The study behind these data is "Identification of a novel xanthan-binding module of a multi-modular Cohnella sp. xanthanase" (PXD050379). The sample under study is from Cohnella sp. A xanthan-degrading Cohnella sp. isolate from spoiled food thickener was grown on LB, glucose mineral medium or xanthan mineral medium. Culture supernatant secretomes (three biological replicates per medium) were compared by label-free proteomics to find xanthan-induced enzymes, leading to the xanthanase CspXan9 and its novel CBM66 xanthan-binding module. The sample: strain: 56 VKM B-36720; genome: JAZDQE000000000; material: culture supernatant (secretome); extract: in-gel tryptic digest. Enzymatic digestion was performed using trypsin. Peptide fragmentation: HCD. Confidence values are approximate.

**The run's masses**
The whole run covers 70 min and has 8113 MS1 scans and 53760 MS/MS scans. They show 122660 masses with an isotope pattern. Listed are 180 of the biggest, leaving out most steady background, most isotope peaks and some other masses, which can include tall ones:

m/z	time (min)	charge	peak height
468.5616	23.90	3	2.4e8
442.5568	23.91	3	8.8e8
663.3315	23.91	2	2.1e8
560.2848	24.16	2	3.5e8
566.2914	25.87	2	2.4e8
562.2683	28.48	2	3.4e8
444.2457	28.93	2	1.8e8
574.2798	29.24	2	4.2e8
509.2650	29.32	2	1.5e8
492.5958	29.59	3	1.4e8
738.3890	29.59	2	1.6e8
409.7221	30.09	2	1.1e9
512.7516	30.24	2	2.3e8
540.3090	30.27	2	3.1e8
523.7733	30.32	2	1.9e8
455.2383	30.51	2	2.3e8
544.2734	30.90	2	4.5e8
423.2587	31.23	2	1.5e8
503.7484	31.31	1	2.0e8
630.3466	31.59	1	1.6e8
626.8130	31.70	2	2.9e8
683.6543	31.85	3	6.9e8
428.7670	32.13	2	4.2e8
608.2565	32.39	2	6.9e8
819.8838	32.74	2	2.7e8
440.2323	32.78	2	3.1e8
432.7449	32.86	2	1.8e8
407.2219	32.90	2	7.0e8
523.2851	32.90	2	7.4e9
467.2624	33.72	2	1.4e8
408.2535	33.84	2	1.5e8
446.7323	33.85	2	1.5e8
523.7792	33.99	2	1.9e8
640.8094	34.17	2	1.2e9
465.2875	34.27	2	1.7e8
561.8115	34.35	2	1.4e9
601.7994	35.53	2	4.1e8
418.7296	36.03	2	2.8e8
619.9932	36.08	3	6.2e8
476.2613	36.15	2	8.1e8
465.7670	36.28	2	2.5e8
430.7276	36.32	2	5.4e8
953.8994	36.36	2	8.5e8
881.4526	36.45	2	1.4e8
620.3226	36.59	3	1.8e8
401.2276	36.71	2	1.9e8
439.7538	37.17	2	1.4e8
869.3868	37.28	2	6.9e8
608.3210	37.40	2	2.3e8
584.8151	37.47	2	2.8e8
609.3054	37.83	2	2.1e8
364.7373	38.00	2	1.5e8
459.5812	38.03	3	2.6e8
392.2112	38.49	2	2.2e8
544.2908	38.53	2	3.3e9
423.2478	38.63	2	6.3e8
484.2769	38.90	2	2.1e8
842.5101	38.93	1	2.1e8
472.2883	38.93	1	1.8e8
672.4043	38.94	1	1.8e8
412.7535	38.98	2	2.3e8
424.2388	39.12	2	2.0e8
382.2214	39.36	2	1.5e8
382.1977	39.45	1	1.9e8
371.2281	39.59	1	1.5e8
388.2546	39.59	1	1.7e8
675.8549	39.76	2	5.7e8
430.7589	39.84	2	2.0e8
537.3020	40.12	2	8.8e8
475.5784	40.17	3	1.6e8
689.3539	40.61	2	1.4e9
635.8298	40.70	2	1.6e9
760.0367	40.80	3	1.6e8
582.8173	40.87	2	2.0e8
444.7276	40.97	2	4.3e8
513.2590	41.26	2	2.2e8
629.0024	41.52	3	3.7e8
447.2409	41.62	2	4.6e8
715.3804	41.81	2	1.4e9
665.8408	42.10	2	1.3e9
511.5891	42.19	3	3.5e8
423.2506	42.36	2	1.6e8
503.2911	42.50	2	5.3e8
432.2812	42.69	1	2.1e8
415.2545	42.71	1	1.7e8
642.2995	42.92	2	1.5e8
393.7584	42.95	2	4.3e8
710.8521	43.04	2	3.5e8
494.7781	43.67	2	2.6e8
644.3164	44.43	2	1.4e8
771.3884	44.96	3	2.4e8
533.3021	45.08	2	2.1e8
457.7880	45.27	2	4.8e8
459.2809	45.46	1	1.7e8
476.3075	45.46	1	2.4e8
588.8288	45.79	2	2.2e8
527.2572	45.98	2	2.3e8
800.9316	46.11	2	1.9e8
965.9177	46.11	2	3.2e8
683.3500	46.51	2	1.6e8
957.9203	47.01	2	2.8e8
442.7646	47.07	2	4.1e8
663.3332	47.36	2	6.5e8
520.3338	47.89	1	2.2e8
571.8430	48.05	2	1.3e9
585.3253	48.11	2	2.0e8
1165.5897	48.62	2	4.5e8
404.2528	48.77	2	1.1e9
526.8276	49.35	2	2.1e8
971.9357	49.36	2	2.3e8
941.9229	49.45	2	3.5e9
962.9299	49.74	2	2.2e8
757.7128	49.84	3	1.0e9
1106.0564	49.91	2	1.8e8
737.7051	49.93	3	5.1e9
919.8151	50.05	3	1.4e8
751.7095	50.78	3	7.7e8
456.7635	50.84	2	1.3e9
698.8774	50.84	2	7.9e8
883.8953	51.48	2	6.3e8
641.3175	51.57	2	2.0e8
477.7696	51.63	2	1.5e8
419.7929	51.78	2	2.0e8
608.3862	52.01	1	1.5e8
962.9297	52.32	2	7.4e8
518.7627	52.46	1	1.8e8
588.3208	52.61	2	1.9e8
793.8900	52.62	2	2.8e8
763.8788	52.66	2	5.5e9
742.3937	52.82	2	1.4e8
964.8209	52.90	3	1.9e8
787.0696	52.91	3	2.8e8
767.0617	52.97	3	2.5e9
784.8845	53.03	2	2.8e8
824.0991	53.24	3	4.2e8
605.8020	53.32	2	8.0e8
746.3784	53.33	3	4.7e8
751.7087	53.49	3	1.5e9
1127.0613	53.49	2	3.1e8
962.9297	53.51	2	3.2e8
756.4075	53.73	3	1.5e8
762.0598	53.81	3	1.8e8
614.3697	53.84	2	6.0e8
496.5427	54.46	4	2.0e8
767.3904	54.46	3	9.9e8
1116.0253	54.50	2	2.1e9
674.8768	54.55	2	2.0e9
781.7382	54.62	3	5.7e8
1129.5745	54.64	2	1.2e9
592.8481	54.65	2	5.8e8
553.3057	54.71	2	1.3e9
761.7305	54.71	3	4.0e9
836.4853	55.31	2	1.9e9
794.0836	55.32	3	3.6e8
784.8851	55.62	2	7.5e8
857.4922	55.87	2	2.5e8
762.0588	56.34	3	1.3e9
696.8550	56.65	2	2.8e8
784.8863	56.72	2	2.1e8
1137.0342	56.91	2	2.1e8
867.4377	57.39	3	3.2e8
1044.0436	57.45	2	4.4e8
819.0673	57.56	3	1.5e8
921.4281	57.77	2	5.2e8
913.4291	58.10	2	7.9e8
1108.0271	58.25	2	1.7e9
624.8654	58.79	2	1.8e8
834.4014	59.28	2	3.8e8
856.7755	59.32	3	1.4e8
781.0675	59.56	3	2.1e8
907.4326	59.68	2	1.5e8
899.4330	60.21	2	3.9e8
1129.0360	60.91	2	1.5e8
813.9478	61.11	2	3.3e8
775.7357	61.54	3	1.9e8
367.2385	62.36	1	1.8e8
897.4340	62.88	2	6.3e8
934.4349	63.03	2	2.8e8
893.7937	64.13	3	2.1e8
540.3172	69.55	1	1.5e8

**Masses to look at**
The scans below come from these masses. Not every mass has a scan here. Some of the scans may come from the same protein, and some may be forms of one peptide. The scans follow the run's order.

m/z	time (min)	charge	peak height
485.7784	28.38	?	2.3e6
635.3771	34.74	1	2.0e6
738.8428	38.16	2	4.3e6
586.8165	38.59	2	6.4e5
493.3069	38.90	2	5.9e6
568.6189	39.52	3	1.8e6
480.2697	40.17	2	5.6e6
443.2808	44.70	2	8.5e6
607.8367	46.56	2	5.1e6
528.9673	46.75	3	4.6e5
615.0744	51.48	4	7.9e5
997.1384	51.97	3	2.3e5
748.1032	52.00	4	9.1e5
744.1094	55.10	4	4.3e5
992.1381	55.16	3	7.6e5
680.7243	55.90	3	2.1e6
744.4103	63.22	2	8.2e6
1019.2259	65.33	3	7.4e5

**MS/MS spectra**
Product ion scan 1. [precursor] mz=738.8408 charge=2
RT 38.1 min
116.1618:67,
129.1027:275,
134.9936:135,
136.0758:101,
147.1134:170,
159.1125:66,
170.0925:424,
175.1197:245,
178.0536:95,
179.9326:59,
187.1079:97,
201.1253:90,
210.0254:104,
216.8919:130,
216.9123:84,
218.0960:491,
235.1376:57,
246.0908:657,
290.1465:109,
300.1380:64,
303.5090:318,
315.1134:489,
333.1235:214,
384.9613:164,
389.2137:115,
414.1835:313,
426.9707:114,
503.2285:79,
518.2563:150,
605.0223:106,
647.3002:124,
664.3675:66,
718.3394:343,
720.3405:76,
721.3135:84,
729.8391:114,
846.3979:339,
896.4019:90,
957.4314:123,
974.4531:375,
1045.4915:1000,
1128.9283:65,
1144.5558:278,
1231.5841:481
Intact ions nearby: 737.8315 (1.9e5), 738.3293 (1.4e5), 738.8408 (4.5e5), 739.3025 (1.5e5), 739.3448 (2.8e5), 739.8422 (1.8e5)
Fragment annotation:
- 175.1197: y(1) +R
- 290.1465: y(2) +D
- 389.2137: y(3) +V
- 518.2563: y(4) +E
- 647.3002: y(5) +E
- 718.3394: y(6) +A
- 846.3979: y(7) +Q
- 974.4531: y(8) +Q
- 1045.4915: y(9) +A
- 1144.5558: y(10) +V
- 1231.5841: y(11) +S
- 246.0908: b(2) +NM
- 333.1235: b(3) +S
- 503.2285: b(5) +VA
- 957.4314: y(8)-NH3
- 315.1134: b(3)-H2O
- 414.1835: b(4)-H2O
- 218.0960: a(2)
- 729.8391: precursor-H2O 2+
- 159.1125: int. SV-CO
- 187.1079: int. SV
Interpretation: NMSVAQQAEEVDR, high

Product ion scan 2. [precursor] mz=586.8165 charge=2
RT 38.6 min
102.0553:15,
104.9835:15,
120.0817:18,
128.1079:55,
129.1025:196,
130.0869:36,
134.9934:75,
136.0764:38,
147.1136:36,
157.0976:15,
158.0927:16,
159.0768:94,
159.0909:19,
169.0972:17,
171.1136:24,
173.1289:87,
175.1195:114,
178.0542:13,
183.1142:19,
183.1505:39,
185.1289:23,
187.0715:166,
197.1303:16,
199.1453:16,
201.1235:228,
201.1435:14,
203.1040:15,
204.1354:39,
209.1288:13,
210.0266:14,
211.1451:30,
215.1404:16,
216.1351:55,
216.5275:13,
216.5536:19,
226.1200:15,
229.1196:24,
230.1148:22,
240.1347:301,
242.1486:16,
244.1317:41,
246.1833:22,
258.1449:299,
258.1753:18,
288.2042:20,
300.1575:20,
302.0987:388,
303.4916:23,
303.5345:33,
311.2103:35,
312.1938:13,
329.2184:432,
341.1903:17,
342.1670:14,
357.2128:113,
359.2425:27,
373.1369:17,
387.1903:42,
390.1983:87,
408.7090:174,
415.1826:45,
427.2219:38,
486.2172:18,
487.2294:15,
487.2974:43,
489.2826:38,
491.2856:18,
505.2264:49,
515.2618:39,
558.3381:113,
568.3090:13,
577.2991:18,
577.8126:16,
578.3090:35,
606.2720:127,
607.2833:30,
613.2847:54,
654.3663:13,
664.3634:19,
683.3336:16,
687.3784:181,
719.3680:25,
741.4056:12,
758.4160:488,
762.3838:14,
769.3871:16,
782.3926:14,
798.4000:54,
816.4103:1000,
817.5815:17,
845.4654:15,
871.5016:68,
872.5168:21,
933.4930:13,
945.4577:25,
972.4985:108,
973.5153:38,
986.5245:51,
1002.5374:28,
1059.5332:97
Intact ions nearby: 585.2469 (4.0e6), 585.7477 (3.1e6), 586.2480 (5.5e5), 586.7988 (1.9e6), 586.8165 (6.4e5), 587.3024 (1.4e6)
Fragment annotation:
- 147.1136: y(1) +K
- 204.1354: y(2) +G
- 390.1983: y(4) +EG
- 505.2264: y(5) +N[Deamidated]
- 606.2720: y(6) +T
- 816.4103: y(8) +PI
- 408.7090: y(8) 2+
- 972.4985: y(10) +GV
- 1059.5332: y(11) +S
- 201.1235: b(2) +IS
- 258.1449: b(3) +G
- 357.2128: b(4) +V
- 129.1025: y(1)-H2O
- 130.0869: y(1)-NH3
- 244.1317: y(3)-NH3
- 798.4000: y(8)-H2O
- 183.1142: b(2)-H2O
- 240.1347: b(3)-H2O
- 173.1289: a(2)
- 329.2184: a(4)
- 577.8126: precursor-H2O 2+
- 157.0976: int. GV
- 159.0768: int. EG-CO
- 183.1505: int. PI-CO
- 187.0715: int. EG
- 197.1303: int. VP
- 211.1451: int. PI
- 215.1404: int. IT
- 302.0987: int. N[Deamidated]EG
- 312.1938: int. PIT
- 427.2219: int. PITN[Deamidated]
- 613.2847: int. PITN[Deamidated]EG
- 102.0553: E immonium
Interpretation: ISGVPITN[Deamidated]EGGK, high

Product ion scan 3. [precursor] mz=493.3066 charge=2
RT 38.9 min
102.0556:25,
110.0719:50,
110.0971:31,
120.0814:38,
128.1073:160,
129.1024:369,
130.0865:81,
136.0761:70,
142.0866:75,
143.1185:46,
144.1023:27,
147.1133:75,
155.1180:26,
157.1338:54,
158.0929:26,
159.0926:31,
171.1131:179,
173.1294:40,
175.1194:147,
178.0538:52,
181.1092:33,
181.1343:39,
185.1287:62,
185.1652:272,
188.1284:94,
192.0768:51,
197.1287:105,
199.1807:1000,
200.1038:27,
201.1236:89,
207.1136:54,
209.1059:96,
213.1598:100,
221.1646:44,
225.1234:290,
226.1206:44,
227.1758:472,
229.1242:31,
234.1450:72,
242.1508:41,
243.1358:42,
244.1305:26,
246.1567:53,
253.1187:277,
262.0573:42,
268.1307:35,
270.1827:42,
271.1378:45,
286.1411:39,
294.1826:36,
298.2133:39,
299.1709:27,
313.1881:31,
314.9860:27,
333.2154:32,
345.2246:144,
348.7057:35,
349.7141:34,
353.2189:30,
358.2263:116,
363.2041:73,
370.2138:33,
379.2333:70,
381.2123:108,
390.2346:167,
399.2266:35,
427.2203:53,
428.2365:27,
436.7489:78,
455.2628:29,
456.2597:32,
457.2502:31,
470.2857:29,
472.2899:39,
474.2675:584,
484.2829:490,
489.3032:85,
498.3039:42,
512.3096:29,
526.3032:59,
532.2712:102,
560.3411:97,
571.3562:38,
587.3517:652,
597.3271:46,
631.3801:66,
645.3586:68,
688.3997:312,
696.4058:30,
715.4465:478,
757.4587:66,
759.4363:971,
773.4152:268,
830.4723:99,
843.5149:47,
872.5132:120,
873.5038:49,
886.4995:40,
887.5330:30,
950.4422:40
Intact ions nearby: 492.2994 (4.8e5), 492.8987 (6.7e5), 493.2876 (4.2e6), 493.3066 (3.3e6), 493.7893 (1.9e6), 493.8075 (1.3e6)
Fragment annotation:
- 147.1133: y(1) +K
- 234.1450: y(2) +S
- 333.2154: y(3) +V
- 390.2346: y(4) +G
- 489.3032: y(5) +V
- 560.3411: y(6) +A
- 631.3801: y(7) +A
- 688.3997: y(8) +G
- 759.4363: y(9) +A
- 872.5132: y(10) +L
- 227.1758: b(2) +LL
- 298.2133: b(3) +A
- 129.1024: y(1)-H2O
- 130.0865: y(1)-NH3
- 199.1807: a(2)
- 200.1038: int. AGA
- 226.1206: int. GVS-H2O
- 242.1508: int. LAG
- 244.1305: int. GVS
- 299.1709: int. GAAV
- 313.1881: int. LAGA
Interpretation: LLAGAAVGVSK, high

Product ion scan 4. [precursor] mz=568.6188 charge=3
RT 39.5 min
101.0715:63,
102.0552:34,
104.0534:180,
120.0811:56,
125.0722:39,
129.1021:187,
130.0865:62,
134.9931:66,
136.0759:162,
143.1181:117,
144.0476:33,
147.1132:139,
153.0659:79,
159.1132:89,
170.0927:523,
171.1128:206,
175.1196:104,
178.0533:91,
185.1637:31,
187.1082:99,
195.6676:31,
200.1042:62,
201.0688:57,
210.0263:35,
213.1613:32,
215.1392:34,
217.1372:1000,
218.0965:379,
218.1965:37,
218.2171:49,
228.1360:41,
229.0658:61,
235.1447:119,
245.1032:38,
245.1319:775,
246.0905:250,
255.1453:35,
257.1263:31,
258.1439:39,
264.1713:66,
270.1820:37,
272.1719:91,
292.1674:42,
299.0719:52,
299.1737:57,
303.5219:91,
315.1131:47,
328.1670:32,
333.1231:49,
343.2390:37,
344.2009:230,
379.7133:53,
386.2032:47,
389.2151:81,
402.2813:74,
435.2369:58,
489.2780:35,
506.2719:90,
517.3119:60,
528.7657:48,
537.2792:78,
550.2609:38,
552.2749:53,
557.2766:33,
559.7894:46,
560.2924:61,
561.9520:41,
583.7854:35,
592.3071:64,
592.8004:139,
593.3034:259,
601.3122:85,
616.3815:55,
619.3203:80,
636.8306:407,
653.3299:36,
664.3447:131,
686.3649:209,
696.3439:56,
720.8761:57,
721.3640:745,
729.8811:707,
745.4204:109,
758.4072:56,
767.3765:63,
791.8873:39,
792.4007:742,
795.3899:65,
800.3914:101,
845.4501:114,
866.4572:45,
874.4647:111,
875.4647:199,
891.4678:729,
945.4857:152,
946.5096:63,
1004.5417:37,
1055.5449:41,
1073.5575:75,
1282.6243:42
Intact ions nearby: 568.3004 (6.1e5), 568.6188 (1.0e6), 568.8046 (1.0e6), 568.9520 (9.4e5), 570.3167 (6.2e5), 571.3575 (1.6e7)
Compared with scan 1, this peptide measures about 227.17 Da heavier. Shared peaks include that scan's b(2) and b(3). Moved by the same mass: scan 1's y(1) to 402.2813 (y(3) here), y(2) to 517.3119 (y(4) here), y(3) to 616.3815 (y(5) here), y(4) to 745.4204 (y(6) here), y(5) to 874.4647 (y(7) here).
Fragment annotation:
- 147.1132: y(1) +K
- 402.2813: y(3) +RV
- 517.3119: y(4) +D
- 616.3815: y(5) +V
- 745.4204: y(6) +E
- 874.4647: y(7) +E
- 1073.5575: y(9) +QA
- 537.2792: y(9) 2+
- 601.3122: y(10) 2+ +Q
- 636.8306: y(11) 2+ +A
- 686.3649: y(12) 2+ +V
- 729.8811: y(13) 2+ +S
- 246.0905: b(2) +NM
- 333.1231: b(3) +S
- 129.1021: y(1)-H2O
- 130.0865: y(1)-NH3
- 1055.5449: y(9)-H2O
- 528.7657: y(9)-NH3 2+
- 592.3071: y(10)-H2O 2+
- 592.8004: y(10)-NH3 2+
- 720.8761: y(13)-H2O 2+
- 721.3640: y(13)-NH3 2+
- 229.0658: b(2)-NH3
- 315.1131: b(3)-H2O
- 218.0965: a(2)
- 258.1439: int. SVA
- 299.1737: int. VAQ
- 386.2032: int. SVAQ
- 101.0715: Q immonium
- 102.0552: E immonium
- 104.0534: M immonium
Interpretation: NMSVAQQAEEVDRVK, high

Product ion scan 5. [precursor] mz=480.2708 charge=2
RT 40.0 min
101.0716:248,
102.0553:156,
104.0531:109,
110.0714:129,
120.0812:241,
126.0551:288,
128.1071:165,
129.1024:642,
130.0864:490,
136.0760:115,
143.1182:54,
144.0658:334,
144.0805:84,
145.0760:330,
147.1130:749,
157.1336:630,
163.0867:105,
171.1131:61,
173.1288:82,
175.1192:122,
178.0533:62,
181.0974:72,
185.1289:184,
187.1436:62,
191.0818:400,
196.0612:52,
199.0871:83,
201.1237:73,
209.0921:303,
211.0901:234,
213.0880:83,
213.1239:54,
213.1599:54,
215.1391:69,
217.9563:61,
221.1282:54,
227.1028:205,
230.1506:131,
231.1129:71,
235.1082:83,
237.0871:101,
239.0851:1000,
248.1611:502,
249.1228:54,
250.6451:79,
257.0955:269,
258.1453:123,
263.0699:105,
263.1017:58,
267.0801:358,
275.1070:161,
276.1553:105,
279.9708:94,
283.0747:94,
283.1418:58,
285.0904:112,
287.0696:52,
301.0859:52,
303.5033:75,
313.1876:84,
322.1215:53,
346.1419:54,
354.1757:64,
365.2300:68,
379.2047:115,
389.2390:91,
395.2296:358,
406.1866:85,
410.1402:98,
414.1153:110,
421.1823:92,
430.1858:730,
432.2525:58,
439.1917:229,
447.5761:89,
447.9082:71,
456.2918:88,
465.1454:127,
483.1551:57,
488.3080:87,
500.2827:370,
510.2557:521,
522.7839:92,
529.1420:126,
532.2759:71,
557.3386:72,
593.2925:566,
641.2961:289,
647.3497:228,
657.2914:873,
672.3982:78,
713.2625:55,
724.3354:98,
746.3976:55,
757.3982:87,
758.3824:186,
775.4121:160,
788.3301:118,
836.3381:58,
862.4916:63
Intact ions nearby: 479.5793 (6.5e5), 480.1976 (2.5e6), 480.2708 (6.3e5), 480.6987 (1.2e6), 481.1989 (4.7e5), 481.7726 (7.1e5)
Fragment annotation:
- 147.1130: y(1) +K
- 500.2827: y(5)
- 250.6451: y(5) 2+
- 647.3497: y(6) +F
- 775.4121: y(7) +Q
- 185.1289: b(2) +AI
- 313.1876: b(3) +Q
- 129.1024: y(1)-H2O
- 130.0864: y(1)-NH3
- 201.1237: y(2)-NH3
- 758.3824: y(7)-NH3
- 157.1336: a(2)
- 101.0716: Q immonium
- 120.0812: F immonium
Interpretation: AIQFPNAAK, fairly high

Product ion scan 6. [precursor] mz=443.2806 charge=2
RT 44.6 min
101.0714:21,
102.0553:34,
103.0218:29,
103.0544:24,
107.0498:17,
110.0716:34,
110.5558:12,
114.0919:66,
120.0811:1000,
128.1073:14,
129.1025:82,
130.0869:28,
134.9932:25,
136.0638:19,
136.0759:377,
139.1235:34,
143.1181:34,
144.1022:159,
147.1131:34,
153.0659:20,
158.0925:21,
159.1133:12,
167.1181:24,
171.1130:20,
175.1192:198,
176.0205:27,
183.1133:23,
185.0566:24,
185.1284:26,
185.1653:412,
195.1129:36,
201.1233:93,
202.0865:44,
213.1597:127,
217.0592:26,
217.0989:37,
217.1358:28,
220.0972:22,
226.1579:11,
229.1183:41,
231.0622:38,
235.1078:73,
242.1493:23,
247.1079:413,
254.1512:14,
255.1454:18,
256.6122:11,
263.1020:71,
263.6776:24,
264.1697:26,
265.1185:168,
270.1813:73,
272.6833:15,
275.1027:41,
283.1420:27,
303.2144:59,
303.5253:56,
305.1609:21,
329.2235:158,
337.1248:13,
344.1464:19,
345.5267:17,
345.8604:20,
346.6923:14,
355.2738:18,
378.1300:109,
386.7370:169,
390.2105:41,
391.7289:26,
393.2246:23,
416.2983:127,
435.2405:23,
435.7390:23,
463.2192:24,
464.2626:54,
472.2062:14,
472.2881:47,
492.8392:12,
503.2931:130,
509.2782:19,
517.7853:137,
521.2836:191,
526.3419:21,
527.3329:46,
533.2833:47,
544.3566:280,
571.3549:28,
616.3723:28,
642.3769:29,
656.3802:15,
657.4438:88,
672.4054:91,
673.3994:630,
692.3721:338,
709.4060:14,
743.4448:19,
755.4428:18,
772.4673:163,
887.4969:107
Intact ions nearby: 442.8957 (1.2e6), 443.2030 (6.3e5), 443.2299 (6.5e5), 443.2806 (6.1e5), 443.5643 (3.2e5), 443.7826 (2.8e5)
Fragment annotation:
- 175.1192: y(1) +R
- 390.2105: y(3) +TN
- 503.2931: y(4) +L
- 616.3723: y(5) +I
- 673.3994: y(6) +G
- 772.4673: y(7) +V
- 386.7370: y(7) 2+
- 213.1597: b(2) +LV
- 270.1813: b(3) +G
- 158.0925: y(1)-NH3
- 755.4428: y(7)-NH3
- 185.1653: a(2)
Interpretation: LVGILTNR, high

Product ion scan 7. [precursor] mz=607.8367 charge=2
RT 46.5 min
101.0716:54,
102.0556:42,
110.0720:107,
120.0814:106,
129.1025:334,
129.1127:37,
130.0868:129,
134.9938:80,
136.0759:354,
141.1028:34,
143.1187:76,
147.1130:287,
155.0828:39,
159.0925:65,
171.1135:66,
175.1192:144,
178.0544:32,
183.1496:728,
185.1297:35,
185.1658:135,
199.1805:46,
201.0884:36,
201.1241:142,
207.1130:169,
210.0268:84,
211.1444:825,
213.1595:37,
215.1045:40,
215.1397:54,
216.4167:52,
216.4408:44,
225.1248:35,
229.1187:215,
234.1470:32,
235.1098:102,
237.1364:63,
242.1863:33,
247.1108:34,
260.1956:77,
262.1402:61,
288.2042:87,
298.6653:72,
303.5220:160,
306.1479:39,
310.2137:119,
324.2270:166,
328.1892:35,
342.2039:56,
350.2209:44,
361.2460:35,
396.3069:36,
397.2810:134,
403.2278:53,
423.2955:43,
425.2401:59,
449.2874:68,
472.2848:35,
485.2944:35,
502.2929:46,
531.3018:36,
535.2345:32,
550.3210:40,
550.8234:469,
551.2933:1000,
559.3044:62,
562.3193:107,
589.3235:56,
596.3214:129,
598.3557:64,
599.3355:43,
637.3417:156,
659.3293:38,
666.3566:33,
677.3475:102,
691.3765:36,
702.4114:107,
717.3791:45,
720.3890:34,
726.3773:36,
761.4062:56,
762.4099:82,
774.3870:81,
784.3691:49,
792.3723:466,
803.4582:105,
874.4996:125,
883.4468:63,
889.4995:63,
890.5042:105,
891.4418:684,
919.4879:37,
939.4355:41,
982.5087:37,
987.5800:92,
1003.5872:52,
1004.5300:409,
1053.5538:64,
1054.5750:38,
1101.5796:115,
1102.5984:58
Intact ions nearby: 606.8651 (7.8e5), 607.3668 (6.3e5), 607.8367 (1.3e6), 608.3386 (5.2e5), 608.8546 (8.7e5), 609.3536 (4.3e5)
Fragment annotation:
- 147.1130: y(1) +K
- 260.1956: y(2) +L
- 361.2460: y(3) +T
- 562.3193: y(5) +SN
- 677.3475: y(6) +D
- 792.3723: y(7) +D
- 891.4418: y(8) +V
- 1004.5300: y(9) +L
- 1101.5796: y(10) +P
- 551.2933: y(10) 2+
- 211.1444: b(2) +LP
- 324.2270: b(3) +L
- 423.2955: b(4) +V
- 129.1025: y(1)-H2O
- 130.0868: y(1)-NH3
- 242.1863: y(2)-H2O
- 183.1496: a(2)
- 185.1658: int. LV-CO
- 213.1595: int. LV
- 215.1045: int. VD
- 215.1397: int. TL
- 310.2137: int. PLV
- 328.1892: int. LVD
- 425.2401: int. PLVD
Interpretation: LPLVDDSNTLK, high

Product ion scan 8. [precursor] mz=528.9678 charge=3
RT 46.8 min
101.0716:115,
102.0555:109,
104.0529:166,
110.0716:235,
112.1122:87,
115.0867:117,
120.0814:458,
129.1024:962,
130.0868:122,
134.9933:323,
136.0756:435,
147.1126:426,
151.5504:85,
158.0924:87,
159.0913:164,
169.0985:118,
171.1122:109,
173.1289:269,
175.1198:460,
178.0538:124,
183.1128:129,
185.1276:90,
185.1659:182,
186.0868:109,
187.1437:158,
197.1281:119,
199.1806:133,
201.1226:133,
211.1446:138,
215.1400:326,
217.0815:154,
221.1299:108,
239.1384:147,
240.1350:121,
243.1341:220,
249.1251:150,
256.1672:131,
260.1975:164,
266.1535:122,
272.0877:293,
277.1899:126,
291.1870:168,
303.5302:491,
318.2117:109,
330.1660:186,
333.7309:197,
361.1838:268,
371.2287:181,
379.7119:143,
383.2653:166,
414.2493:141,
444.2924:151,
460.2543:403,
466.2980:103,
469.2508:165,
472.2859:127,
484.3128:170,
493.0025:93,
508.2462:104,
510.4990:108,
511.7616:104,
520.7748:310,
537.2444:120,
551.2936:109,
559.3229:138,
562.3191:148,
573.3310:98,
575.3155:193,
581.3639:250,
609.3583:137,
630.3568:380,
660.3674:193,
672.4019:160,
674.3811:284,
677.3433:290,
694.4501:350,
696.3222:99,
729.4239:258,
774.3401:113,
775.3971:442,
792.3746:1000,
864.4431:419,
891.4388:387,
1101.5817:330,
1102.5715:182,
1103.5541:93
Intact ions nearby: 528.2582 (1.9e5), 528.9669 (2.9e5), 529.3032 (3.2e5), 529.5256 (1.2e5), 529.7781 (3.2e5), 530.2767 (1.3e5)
Relative to scan 7, the neutral mass is about 370.22 Da heavier. Recurring here: that scan's y(1), y(2), y(5), y(6), y(7), y(8), y(10) and y(10) 2+. Moved by the same mass: scan 7's b(2) to 581.3639 (b(5) here), b(3) to 694.4501 (b(6) here).
Fragment annotation:
- 147.1126: y(1) +K
- 260.1975: y(2) +L
- 562.3191: y(5) +SNT
- 677.3433: y(6) +D
- 792.3746: y(7) +D
- 891.4388: y(8) +V
- 1101.5817: y(10) +PL
- 551.2936: y(10) 2+
- 243.1341: b(2) +IE
- 371.2287: b(3) +K
- 484.3128: b(4) +L
- 581.3639: b(5) +P
- 291.1870: b(5) 2+
- 694.4501: b(6) +L
- 129.1024: y(1)-H2O
- 130.0868: y(1)-NH3
- 466.2980: b(4)-H2O
- 215.1400: a(2)
- 102.0555: E immonium
Interpretation: IEKLPLVDDSNTLK, high

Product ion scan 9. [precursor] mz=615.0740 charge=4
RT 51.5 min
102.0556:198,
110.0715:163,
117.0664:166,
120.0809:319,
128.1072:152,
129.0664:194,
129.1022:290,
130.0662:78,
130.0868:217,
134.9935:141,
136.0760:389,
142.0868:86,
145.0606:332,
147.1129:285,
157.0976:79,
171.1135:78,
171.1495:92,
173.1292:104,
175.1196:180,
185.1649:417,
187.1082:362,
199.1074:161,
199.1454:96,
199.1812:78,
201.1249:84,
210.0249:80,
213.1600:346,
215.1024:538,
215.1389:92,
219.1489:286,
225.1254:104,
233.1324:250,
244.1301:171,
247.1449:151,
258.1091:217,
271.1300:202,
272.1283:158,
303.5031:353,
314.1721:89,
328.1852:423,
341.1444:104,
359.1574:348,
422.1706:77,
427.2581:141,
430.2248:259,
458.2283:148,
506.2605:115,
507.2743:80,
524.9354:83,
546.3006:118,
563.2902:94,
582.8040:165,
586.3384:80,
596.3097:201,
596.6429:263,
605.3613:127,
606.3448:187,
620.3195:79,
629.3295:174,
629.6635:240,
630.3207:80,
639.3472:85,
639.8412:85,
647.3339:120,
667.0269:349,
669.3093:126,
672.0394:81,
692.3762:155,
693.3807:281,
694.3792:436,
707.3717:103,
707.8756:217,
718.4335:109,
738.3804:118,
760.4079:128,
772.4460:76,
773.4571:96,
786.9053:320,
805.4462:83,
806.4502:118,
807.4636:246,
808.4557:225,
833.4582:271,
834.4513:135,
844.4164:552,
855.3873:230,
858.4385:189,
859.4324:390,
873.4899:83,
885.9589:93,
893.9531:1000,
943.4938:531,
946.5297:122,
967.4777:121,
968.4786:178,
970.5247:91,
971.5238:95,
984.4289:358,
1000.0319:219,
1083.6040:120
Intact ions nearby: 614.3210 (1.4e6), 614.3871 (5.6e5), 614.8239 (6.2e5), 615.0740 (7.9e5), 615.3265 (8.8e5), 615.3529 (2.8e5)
Fragment annotation:
- 175.1196: y(1) +R
- 718.4335: y(6)
- 833.4582: y(7) +D
- 946.5297: y(8) +I
- 1083.6040: y(9) +H
- 639.3472: y(11) 2+ +GH
- 707.8756: y(12) 2+ +H
- 786.9053: y(14) 2+ +SA
- 524.9354: y(14) 3+
- 844.4164: y(15) 2+ +D
- 563.2902: y(15) 3+
- 893.9531: y(16) 2+ +V
- 596.3097: y(16) 3+
- 943.4938: y(17) 2+ +V
- 629.3295: y(17) 3+
- 1000.0319: y(18) 2+ +L
- 667.0269: y(18) 3+
- 738.3804: y(20) 3+ +DV
- 145.0606: b(2) +SG
- 244.1301: b(3) +V
- 359.1574: b(4) +D
- 458.2283: b(5) +V
- 971.5238: b(10)
- 341.1444: b(4)-H2O
- 117.0664: a(2)
- 314.1721: int. VDV
- 328.1852: int. DVL
- 427.2581: int. VDVL
- 110.0715: H immonium
- 596.6429: y(16) 3+ M+1
- 629.6635: y(17) 3+ M+1
Interpretation: SGVDVLVVDSAHGHHIDIVTMVR picked at isotope +1, high

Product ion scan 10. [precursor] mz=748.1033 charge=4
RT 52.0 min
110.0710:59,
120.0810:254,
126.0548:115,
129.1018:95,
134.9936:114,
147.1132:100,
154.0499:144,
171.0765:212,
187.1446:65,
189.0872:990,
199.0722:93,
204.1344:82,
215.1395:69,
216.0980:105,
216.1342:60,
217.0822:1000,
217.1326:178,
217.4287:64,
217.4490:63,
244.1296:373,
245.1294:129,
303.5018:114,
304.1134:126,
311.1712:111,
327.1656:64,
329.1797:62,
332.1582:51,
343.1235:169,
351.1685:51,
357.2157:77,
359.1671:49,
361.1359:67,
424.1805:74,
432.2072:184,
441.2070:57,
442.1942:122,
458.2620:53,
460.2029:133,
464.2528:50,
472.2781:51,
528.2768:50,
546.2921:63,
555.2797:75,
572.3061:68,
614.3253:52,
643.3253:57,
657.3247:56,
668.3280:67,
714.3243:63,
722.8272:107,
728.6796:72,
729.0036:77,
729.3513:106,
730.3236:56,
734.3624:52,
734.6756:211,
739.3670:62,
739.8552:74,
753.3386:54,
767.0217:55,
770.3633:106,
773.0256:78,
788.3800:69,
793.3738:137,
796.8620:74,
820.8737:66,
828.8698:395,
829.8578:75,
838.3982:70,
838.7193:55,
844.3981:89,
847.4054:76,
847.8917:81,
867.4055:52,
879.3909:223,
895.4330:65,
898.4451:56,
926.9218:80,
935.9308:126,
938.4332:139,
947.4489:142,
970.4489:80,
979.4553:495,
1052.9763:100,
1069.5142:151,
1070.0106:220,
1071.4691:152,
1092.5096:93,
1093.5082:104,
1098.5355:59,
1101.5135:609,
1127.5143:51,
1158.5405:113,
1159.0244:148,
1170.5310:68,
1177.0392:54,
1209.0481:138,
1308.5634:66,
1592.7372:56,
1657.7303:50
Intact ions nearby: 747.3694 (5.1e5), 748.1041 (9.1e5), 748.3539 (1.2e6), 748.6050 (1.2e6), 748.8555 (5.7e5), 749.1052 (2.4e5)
Fragment annotation:
- 147.1132: y(1) +K
- 204.1344: y(2) +G
- 351.1685: y(3) +M[Oxidation]
- 464.2528: y(4) +L
- 793.3738: y(7) +AEE
- 1071.4691: y(9) +YD
- 1170.5310: y(10) +V
- 722.8272: y(12) 2+ +HH
- 828.8698: y(14) 2+ +PD
- 879.3909: y(15) 2+ +T
- 935.9308: y(16) 2+ +L
- 979.4553: y(17) 2+ +S
- 1052.9763: y(18) 2+ +F
- 1101.5135: y(19) 2+ +P
- 734.6756: y(19) 3+
- 1158.5405: y(20) 2+ +N
- 1209.0481: y(21) 2+ +T
- 217.0822: b(2) +SE
- 304.1134: b(3) +S
- 361.1359: b(4) +G
- 460.2029: b(5) +V
- 788.3800: b(8) +ITN
- 129.1018: y(1)-H2O
- 844.3981: y(8)-CH4SO
- 714.3243: y(12)-NH3 2+
- 1592.7372: y(14)-CH4SO
- 926.9218: y(16)-H2O 2+
- 947.4489: y(17)-CH4SO 2+
- 970.4489: y(17)-H2O 2+
- 1069.5142: y(19)-CH4SO 2+
- 1092.5096: y(19)-H2O 2+
- 199.0722: b(2)-H2O
- 343.1235: b(4)-H2O
- 442.1942: b(5)-H2O
- 555.2797: b(6)-H2O
- 770.3633: b(8)-H2O
- 867.4055: b(9)-H2O
- 189.0872: a(2)
- 432.2072: a(5)
- 187.1446: int. IT-CO
- 215.1395: int. IT
- 216.0980: int. TN
- 217.1326: int. PF-CO
- 244.1296: int. SGV
- 245.1294: int. PF
- 311.1712: int. ITN-H2O
- 329.1797: int. ITN
- 332.1582: int. PFS
- 357.2157: int. SGVI
- 546.2921: int. PFSLT
- 110.0710: H immonium
- 120.0810: F immonium
- 1070.0106: y(19)-CH4SO 2+ M+1
Interpretation: SESGVITNPFSLTPDHHVYDAEELM[Oxidation]GK, high

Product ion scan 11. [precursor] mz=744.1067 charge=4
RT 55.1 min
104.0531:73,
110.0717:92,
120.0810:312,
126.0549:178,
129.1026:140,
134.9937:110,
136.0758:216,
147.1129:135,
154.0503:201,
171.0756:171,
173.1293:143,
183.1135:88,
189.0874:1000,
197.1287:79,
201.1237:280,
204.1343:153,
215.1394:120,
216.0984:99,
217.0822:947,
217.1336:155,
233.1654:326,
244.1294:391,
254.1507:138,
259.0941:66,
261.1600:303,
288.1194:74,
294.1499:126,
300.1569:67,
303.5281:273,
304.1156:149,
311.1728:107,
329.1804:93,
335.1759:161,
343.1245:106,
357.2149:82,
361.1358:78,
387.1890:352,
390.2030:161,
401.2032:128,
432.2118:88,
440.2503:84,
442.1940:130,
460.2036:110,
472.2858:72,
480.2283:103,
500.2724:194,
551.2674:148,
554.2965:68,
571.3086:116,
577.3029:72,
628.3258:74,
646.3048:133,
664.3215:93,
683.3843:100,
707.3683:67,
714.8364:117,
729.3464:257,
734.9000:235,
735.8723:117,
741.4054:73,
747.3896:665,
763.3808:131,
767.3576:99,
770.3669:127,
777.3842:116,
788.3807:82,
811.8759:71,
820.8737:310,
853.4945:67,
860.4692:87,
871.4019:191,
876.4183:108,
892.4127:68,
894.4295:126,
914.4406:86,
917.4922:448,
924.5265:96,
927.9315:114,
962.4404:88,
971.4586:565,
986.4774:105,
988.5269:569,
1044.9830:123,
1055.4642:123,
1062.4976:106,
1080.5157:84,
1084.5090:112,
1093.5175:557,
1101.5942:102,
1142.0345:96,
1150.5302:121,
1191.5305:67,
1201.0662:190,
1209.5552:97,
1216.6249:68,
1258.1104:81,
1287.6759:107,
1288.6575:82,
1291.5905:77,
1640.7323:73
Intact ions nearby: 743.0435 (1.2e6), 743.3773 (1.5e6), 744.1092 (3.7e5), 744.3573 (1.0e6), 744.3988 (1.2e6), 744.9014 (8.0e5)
Relative to scan 10, this peptide measures about 15.99 Da lighter. Shared peaks include scan 10's b(2), b(3), b(4), b(5), b(8), y(1) and y(2). Shifted by that mass, divided by the ion's charge: that scan's y(3) to 335.1759, y(7) to 777.3842, y(9) to 1055.4642, y(12) 2+ to 714.8364, y(14) 2+ to 820.8737.
Fragment annotation:
- 147.1129: y(1) +K
- 204.1343: y(2) +G
- 335.1759: y(3) +M
- 577.3029: y(5) +EL
- 777.3842: y(7) +AE
- 892.4127: y(8) +D
- 1055.4642: y(9) +Y
- 1291.5905: y(11) +HV
- 646.3048: y(11) 2+
- 714.8364: y(12) 2+ +H
- 1640.7323: y(14) +PD
- 820.8737: y(14) 2+
- 871.4019: y(15) 2+ +T
- 927.9315: y(16) 2+ +L
- 971.4586: y(17) 2+ +S
- 1044.9830: y(18) 2+ +F
- 1093.5175: y(19) 2+ +P
- 729.3464: y(19) 3+
- 1150.5302: y(20) 2+ +N
- 767.3576: y(20) 3+
- 1201.0662: y(21) 2+ +T
- 217.0822: b(2) +SE
- 304.1156: b(3) +S
- 361.1358: b(4) +G
- 460.2036: b(5) +V
- 788.3807: b(8) +ITN
- 129.1026: y(1)-H2O
- 811.8759: y(14)-H2O 2+
- 962.4404: y(17)-H2O 2+
- 1084.5090: y(19)-H2O 2+
- 1142.0345: y(20)-NH3 2+
- 343.1245: b(4)-H2O
- 442.1940: b(5)-H2O
- 770.3669: b(8)-H2O
- 189.0874: a(2)
- 432.2118: a(5)
- 173.1293: int. SL-CO
- 183.1135: int. SL-H2O
- 197.1287: int. IT-H2O
- 201.1237: int. SL
- 215.1394: int. IT
- 216.0984: int. TN
- 244.1294: int. SGV
- 259.0941: int. EE
- 311.1728: int. ITN-H2O
- 329.1804: int. ITN
- 357.2149: int. SGVI
- 104.0531: M immonium
- 110.0717: H immonium
- 120.0810: F immonium
- 136.0758: Y immonium
Interpretation: SESGVITNPFSLTPDHHVYDAEELMGK, high

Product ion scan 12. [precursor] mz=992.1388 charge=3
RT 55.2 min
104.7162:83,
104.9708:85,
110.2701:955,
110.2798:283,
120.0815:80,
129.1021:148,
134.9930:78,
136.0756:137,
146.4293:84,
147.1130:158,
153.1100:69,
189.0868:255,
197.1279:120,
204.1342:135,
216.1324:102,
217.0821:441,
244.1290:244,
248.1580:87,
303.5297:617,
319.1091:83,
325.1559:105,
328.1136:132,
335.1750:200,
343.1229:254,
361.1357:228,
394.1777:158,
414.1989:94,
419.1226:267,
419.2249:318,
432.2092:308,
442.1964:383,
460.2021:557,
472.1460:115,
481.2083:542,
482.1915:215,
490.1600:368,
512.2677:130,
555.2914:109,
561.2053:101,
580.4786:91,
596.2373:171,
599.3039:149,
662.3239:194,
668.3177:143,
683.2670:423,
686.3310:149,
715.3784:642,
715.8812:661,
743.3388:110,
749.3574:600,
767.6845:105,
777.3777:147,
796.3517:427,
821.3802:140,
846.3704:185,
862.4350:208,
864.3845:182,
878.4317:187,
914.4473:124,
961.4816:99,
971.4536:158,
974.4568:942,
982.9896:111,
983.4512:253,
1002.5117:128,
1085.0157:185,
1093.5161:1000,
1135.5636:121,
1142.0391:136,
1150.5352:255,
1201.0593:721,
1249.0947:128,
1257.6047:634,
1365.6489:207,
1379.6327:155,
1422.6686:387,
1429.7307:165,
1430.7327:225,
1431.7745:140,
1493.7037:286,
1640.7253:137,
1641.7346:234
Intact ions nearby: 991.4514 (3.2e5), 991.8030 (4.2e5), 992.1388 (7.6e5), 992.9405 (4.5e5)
Fragment annotation:
- 147.1130: y(1) +K
- 204.1342: y(2) +G
- 335.1750: y(3) +M
- 777.3777: y(7)
- 1640.7253: y(14)
- 971.4536: y(17) 2+ +SLT
- 1093.5161: y(19) 2+ +PF
- 1150.5352: y(20) 2+ +N
- 1201.0593: y(21) 2+ +T
- 1257.6047: y(22) 2+ +I
- 217.0821: b(2) +SE
- 361.1357: b(4) +SG
- 460.2021: b(5) +V
- 129.1021: y(1)-H2O
- 1249.0947: y(22)-NH3 2+
- 343.1229: b(4)-H2O
- 442.1964: b(5)-H2O
- 189.0868: a(2)
- 432.2092: a(5)
- 244.1290: int. SGV
- 120.0815: F immonium
- 136.0756: Y immonium
- 1641.7346: y(14) M+1
Interpretation: SESGVITNPFSLTPDHHVYDAEELMGK picked at isotope +1, high

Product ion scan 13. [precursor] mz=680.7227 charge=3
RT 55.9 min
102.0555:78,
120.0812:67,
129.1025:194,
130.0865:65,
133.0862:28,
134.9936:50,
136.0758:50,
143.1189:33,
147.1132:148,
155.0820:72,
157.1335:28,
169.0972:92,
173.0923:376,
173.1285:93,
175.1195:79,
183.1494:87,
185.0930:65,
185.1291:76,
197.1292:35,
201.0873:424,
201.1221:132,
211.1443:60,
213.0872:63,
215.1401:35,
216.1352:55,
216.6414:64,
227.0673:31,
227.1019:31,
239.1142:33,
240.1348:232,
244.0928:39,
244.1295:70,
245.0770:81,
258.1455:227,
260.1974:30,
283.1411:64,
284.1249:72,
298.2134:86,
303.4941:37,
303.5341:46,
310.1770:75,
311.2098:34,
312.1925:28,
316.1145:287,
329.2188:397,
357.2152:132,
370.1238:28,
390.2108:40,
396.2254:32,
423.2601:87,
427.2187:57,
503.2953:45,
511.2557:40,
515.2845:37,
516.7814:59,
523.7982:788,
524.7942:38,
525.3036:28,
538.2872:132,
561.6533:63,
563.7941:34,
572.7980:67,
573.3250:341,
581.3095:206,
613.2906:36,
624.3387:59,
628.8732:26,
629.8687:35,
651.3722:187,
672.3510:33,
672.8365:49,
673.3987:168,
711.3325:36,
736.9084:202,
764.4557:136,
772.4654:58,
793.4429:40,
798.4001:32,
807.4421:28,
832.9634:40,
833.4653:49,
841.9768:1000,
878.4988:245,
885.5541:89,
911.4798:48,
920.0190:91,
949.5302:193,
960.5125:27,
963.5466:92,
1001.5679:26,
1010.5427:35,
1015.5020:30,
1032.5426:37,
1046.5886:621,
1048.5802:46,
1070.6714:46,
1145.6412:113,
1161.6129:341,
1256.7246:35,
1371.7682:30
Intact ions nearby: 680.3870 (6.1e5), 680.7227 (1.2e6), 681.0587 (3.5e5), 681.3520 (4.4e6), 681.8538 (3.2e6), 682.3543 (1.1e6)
Fragment annotation:
- 175.1195: y(1) +R
- 390.2108: y(3) +TN
- 503.2953: y(4) +L
- 673.3987: y(6) +GI
- 772.4654: y(7) +V
- 885.5541: y(8) +L
- 1070.6714: y(10) +GK
- 1256.7246: y(12) +EG
- 628.8732: y(12) 2+
- 1371.7682: y(13) +N[Deamidated]
- 736.9084: y(14) 2+ +T
- 793.4429: y(15) 2+ +I
- 841.9768: y(16) 2+ +P
- 920.0190: y(18) 2+ +GV
- 963.5466: y(19) 2+ +S
- 201.1221: b(2) +IS
- 258.1455: b(3) +G
- 357.2152: b(4) +V
- 832.9634: y(16)-H2O 2+
- 833.4653: y(16)-NH3 2+
- 240.1348: b(3)-H2O
- 173.1285: a(2)
- 329.2188: a(4)
- 244.0928: int. EGG
- 244.1295: int. SGV
- 312.1925: int. PIT
- 427.2187: int. PITN[Deamidated]
- 102.0555: E immonium
Interpretation: ISGVPITN[Deamidated]EGGKLVGILTNR picked at isotope +1, fairly high

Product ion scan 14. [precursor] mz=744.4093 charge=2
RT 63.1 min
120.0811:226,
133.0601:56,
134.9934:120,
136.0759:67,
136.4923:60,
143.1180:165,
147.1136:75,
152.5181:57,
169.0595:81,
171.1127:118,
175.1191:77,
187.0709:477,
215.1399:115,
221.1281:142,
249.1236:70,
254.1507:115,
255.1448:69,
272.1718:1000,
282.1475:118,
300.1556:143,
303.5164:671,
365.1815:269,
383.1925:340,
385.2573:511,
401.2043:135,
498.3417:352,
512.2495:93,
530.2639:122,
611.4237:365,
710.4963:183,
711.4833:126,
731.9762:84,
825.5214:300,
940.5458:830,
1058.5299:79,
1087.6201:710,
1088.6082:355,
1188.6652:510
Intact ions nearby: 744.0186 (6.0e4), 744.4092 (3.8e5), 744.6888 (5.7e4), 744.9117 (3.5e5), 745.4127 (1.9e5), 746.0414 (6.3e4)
Fragment annotation:
- 175.1191: y(1) +R
- 272.1718: y(2) +P
- 385.2573: y(3) +I
- 498.3417: y(4) +L
- 611.4237: y(5) +L
- 710.4963: y(6) +V
- 825.5214: y(7) +D
- 940.5458: y(8) +D
- 1087.6201: y(9) +F
- 1188.6652: y(10) +T
- 187.0709: b(2) +EG
- 300.1556: b(3) +L
- 401.2043: b(4) +T
- 255.1448: y(2)-NH3
- 169.0595: b(2)-H2O
- 282.1475: b(3)-H2O
- 383.1925: b(4)-H2O
- 530.2639: b(5)-H2O
- 143.1180: int. GL-CO
- 171.1127: int. GL
- 215.1399: int. LT
- 221.1281: int. TF-CO
- 249.1236: int. TF
- 120.0811: F immonium
Interpretation: EGLTFDDVLLIPR, high

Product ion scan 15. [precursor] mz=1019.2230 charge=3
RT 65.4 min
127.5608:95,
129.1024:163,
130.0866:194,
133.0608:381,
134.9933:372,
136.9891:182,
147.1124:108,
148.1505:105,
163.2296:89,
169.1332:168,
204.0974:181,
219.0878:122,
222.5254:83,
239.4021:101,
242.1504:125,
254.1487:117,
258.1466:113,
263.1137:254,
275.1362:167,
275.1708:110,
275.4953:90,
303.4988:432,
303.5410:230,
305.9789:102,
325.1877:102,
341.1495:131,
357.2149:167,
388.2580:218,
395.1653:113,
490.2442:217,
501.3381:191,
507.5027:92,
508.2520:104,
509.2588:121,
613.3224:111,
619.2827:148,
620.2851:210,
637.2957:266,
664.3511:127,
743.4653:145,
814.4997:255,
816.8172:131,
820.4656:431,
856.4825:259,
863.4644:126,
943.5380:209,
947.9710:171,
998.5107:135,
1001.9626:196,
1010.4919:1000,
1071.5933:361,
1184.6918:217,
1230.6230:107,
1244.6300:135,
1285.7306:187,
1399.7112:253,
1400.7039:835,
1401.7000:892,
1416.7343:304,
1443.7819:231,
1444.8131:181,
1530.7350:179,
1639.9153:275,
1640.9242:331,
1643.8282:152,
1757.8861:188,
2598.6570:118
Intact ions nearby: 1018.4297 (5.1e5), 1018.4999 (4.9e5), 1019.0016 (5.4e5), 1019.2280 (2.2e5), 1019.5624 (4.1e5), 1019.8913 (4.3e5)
Fragment annotation:
- 147.1124: y(1) +K
- 275.1708: y(2) +Q
- 388.2580: y(3) +L
- 501.3381: y(4) +L
- 743.4653: y(6) +EL
- 814.4997: y(7) +A
- 943.5380: y(8) +E
- 1071.5933: y(9) +Q
- 1184.6918: y(10) +L
- 1285.7306: y(11) +T
- 1443.7819: y(13) +GT
- 1639.9153: y(15) +PV
- 820.4656: y(15) 2+
- 1416.7343: b(13)
- 129.1024: y(1)-H2O
- 130.0866: y(1)-NH3
- 258.1466: y(2)-NH3
- 664.3511: b(12)-H2O 2+
- 1399.7112: b(13)-NH3
- 254.1487: int. PVG
- 325.1877: int. APVG
- 357.2149: int. KEV
- 1640.9242: y(15) M+1
Interpretation: IKEVMTSENLVTAPVGTTLQEAELLLQK, fairly high

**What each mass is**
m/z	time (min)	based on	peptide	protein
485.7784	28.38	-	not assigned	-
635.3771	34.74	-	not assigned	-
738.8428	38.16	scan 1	NMSVAQQAEEVDR	guaB
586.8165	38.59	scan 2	ISGVPITN[Deamidated]EGGK	guaB
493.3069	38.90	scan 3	LLAGAAVGVSK	guaB
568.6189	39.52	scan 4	NMSVAQQAEEVDRVK	guaB
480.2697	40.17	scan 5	AIQFPNAAK	guaB
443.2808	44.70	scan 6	LVGILTNR	guaB
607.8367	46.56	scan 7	LPLVDDSNTLK	guaB
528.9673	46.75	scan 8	IEKLPLVDDSNTLK	guaB
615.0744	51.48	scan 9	SGVDVLVVDSAHGHHIDIVTMVR picked at isotope +1	guaB
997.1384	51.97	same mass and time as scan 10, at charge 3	SESGVITNPFSLTPDHHVYDAEELM[Oxidation]GK	a variant or close relative of guaB
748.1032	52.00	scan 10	SESGVITNPFSLTPDHHVYDAEELM[Oxidation]GK	a variant or close relative of guaB
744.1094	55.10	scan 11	SESGVITNPFSLTPDHHVYDAEELMGK	a variant or close relative of guaB
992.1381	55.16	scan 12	SESGVITNPFSLTPDHHVYDAEELMGK picked at isotope +1	a variant or close relative of guaB
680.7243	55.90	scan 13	ISGVPITN[Deamidated]EGGKLVGILTNR picked at isotope +1	guaB
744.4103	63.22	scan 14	EGLTFDDVLLIPR	guaB
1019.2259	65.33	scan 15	IKEVMTSENLVTAPVGTTLQEAELLLQK	guaB

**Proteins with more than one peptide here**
- Scans 1, 2, 3, 4, 5, 6, 7, 8, 9, 10, 11, 12, 13, 14 and 15: 13 peptides of Inosine-5'-monophosphate dehydrogenase (guaB, A0ABT6TR57, Cohnella hashimotonis) or of its close relatives.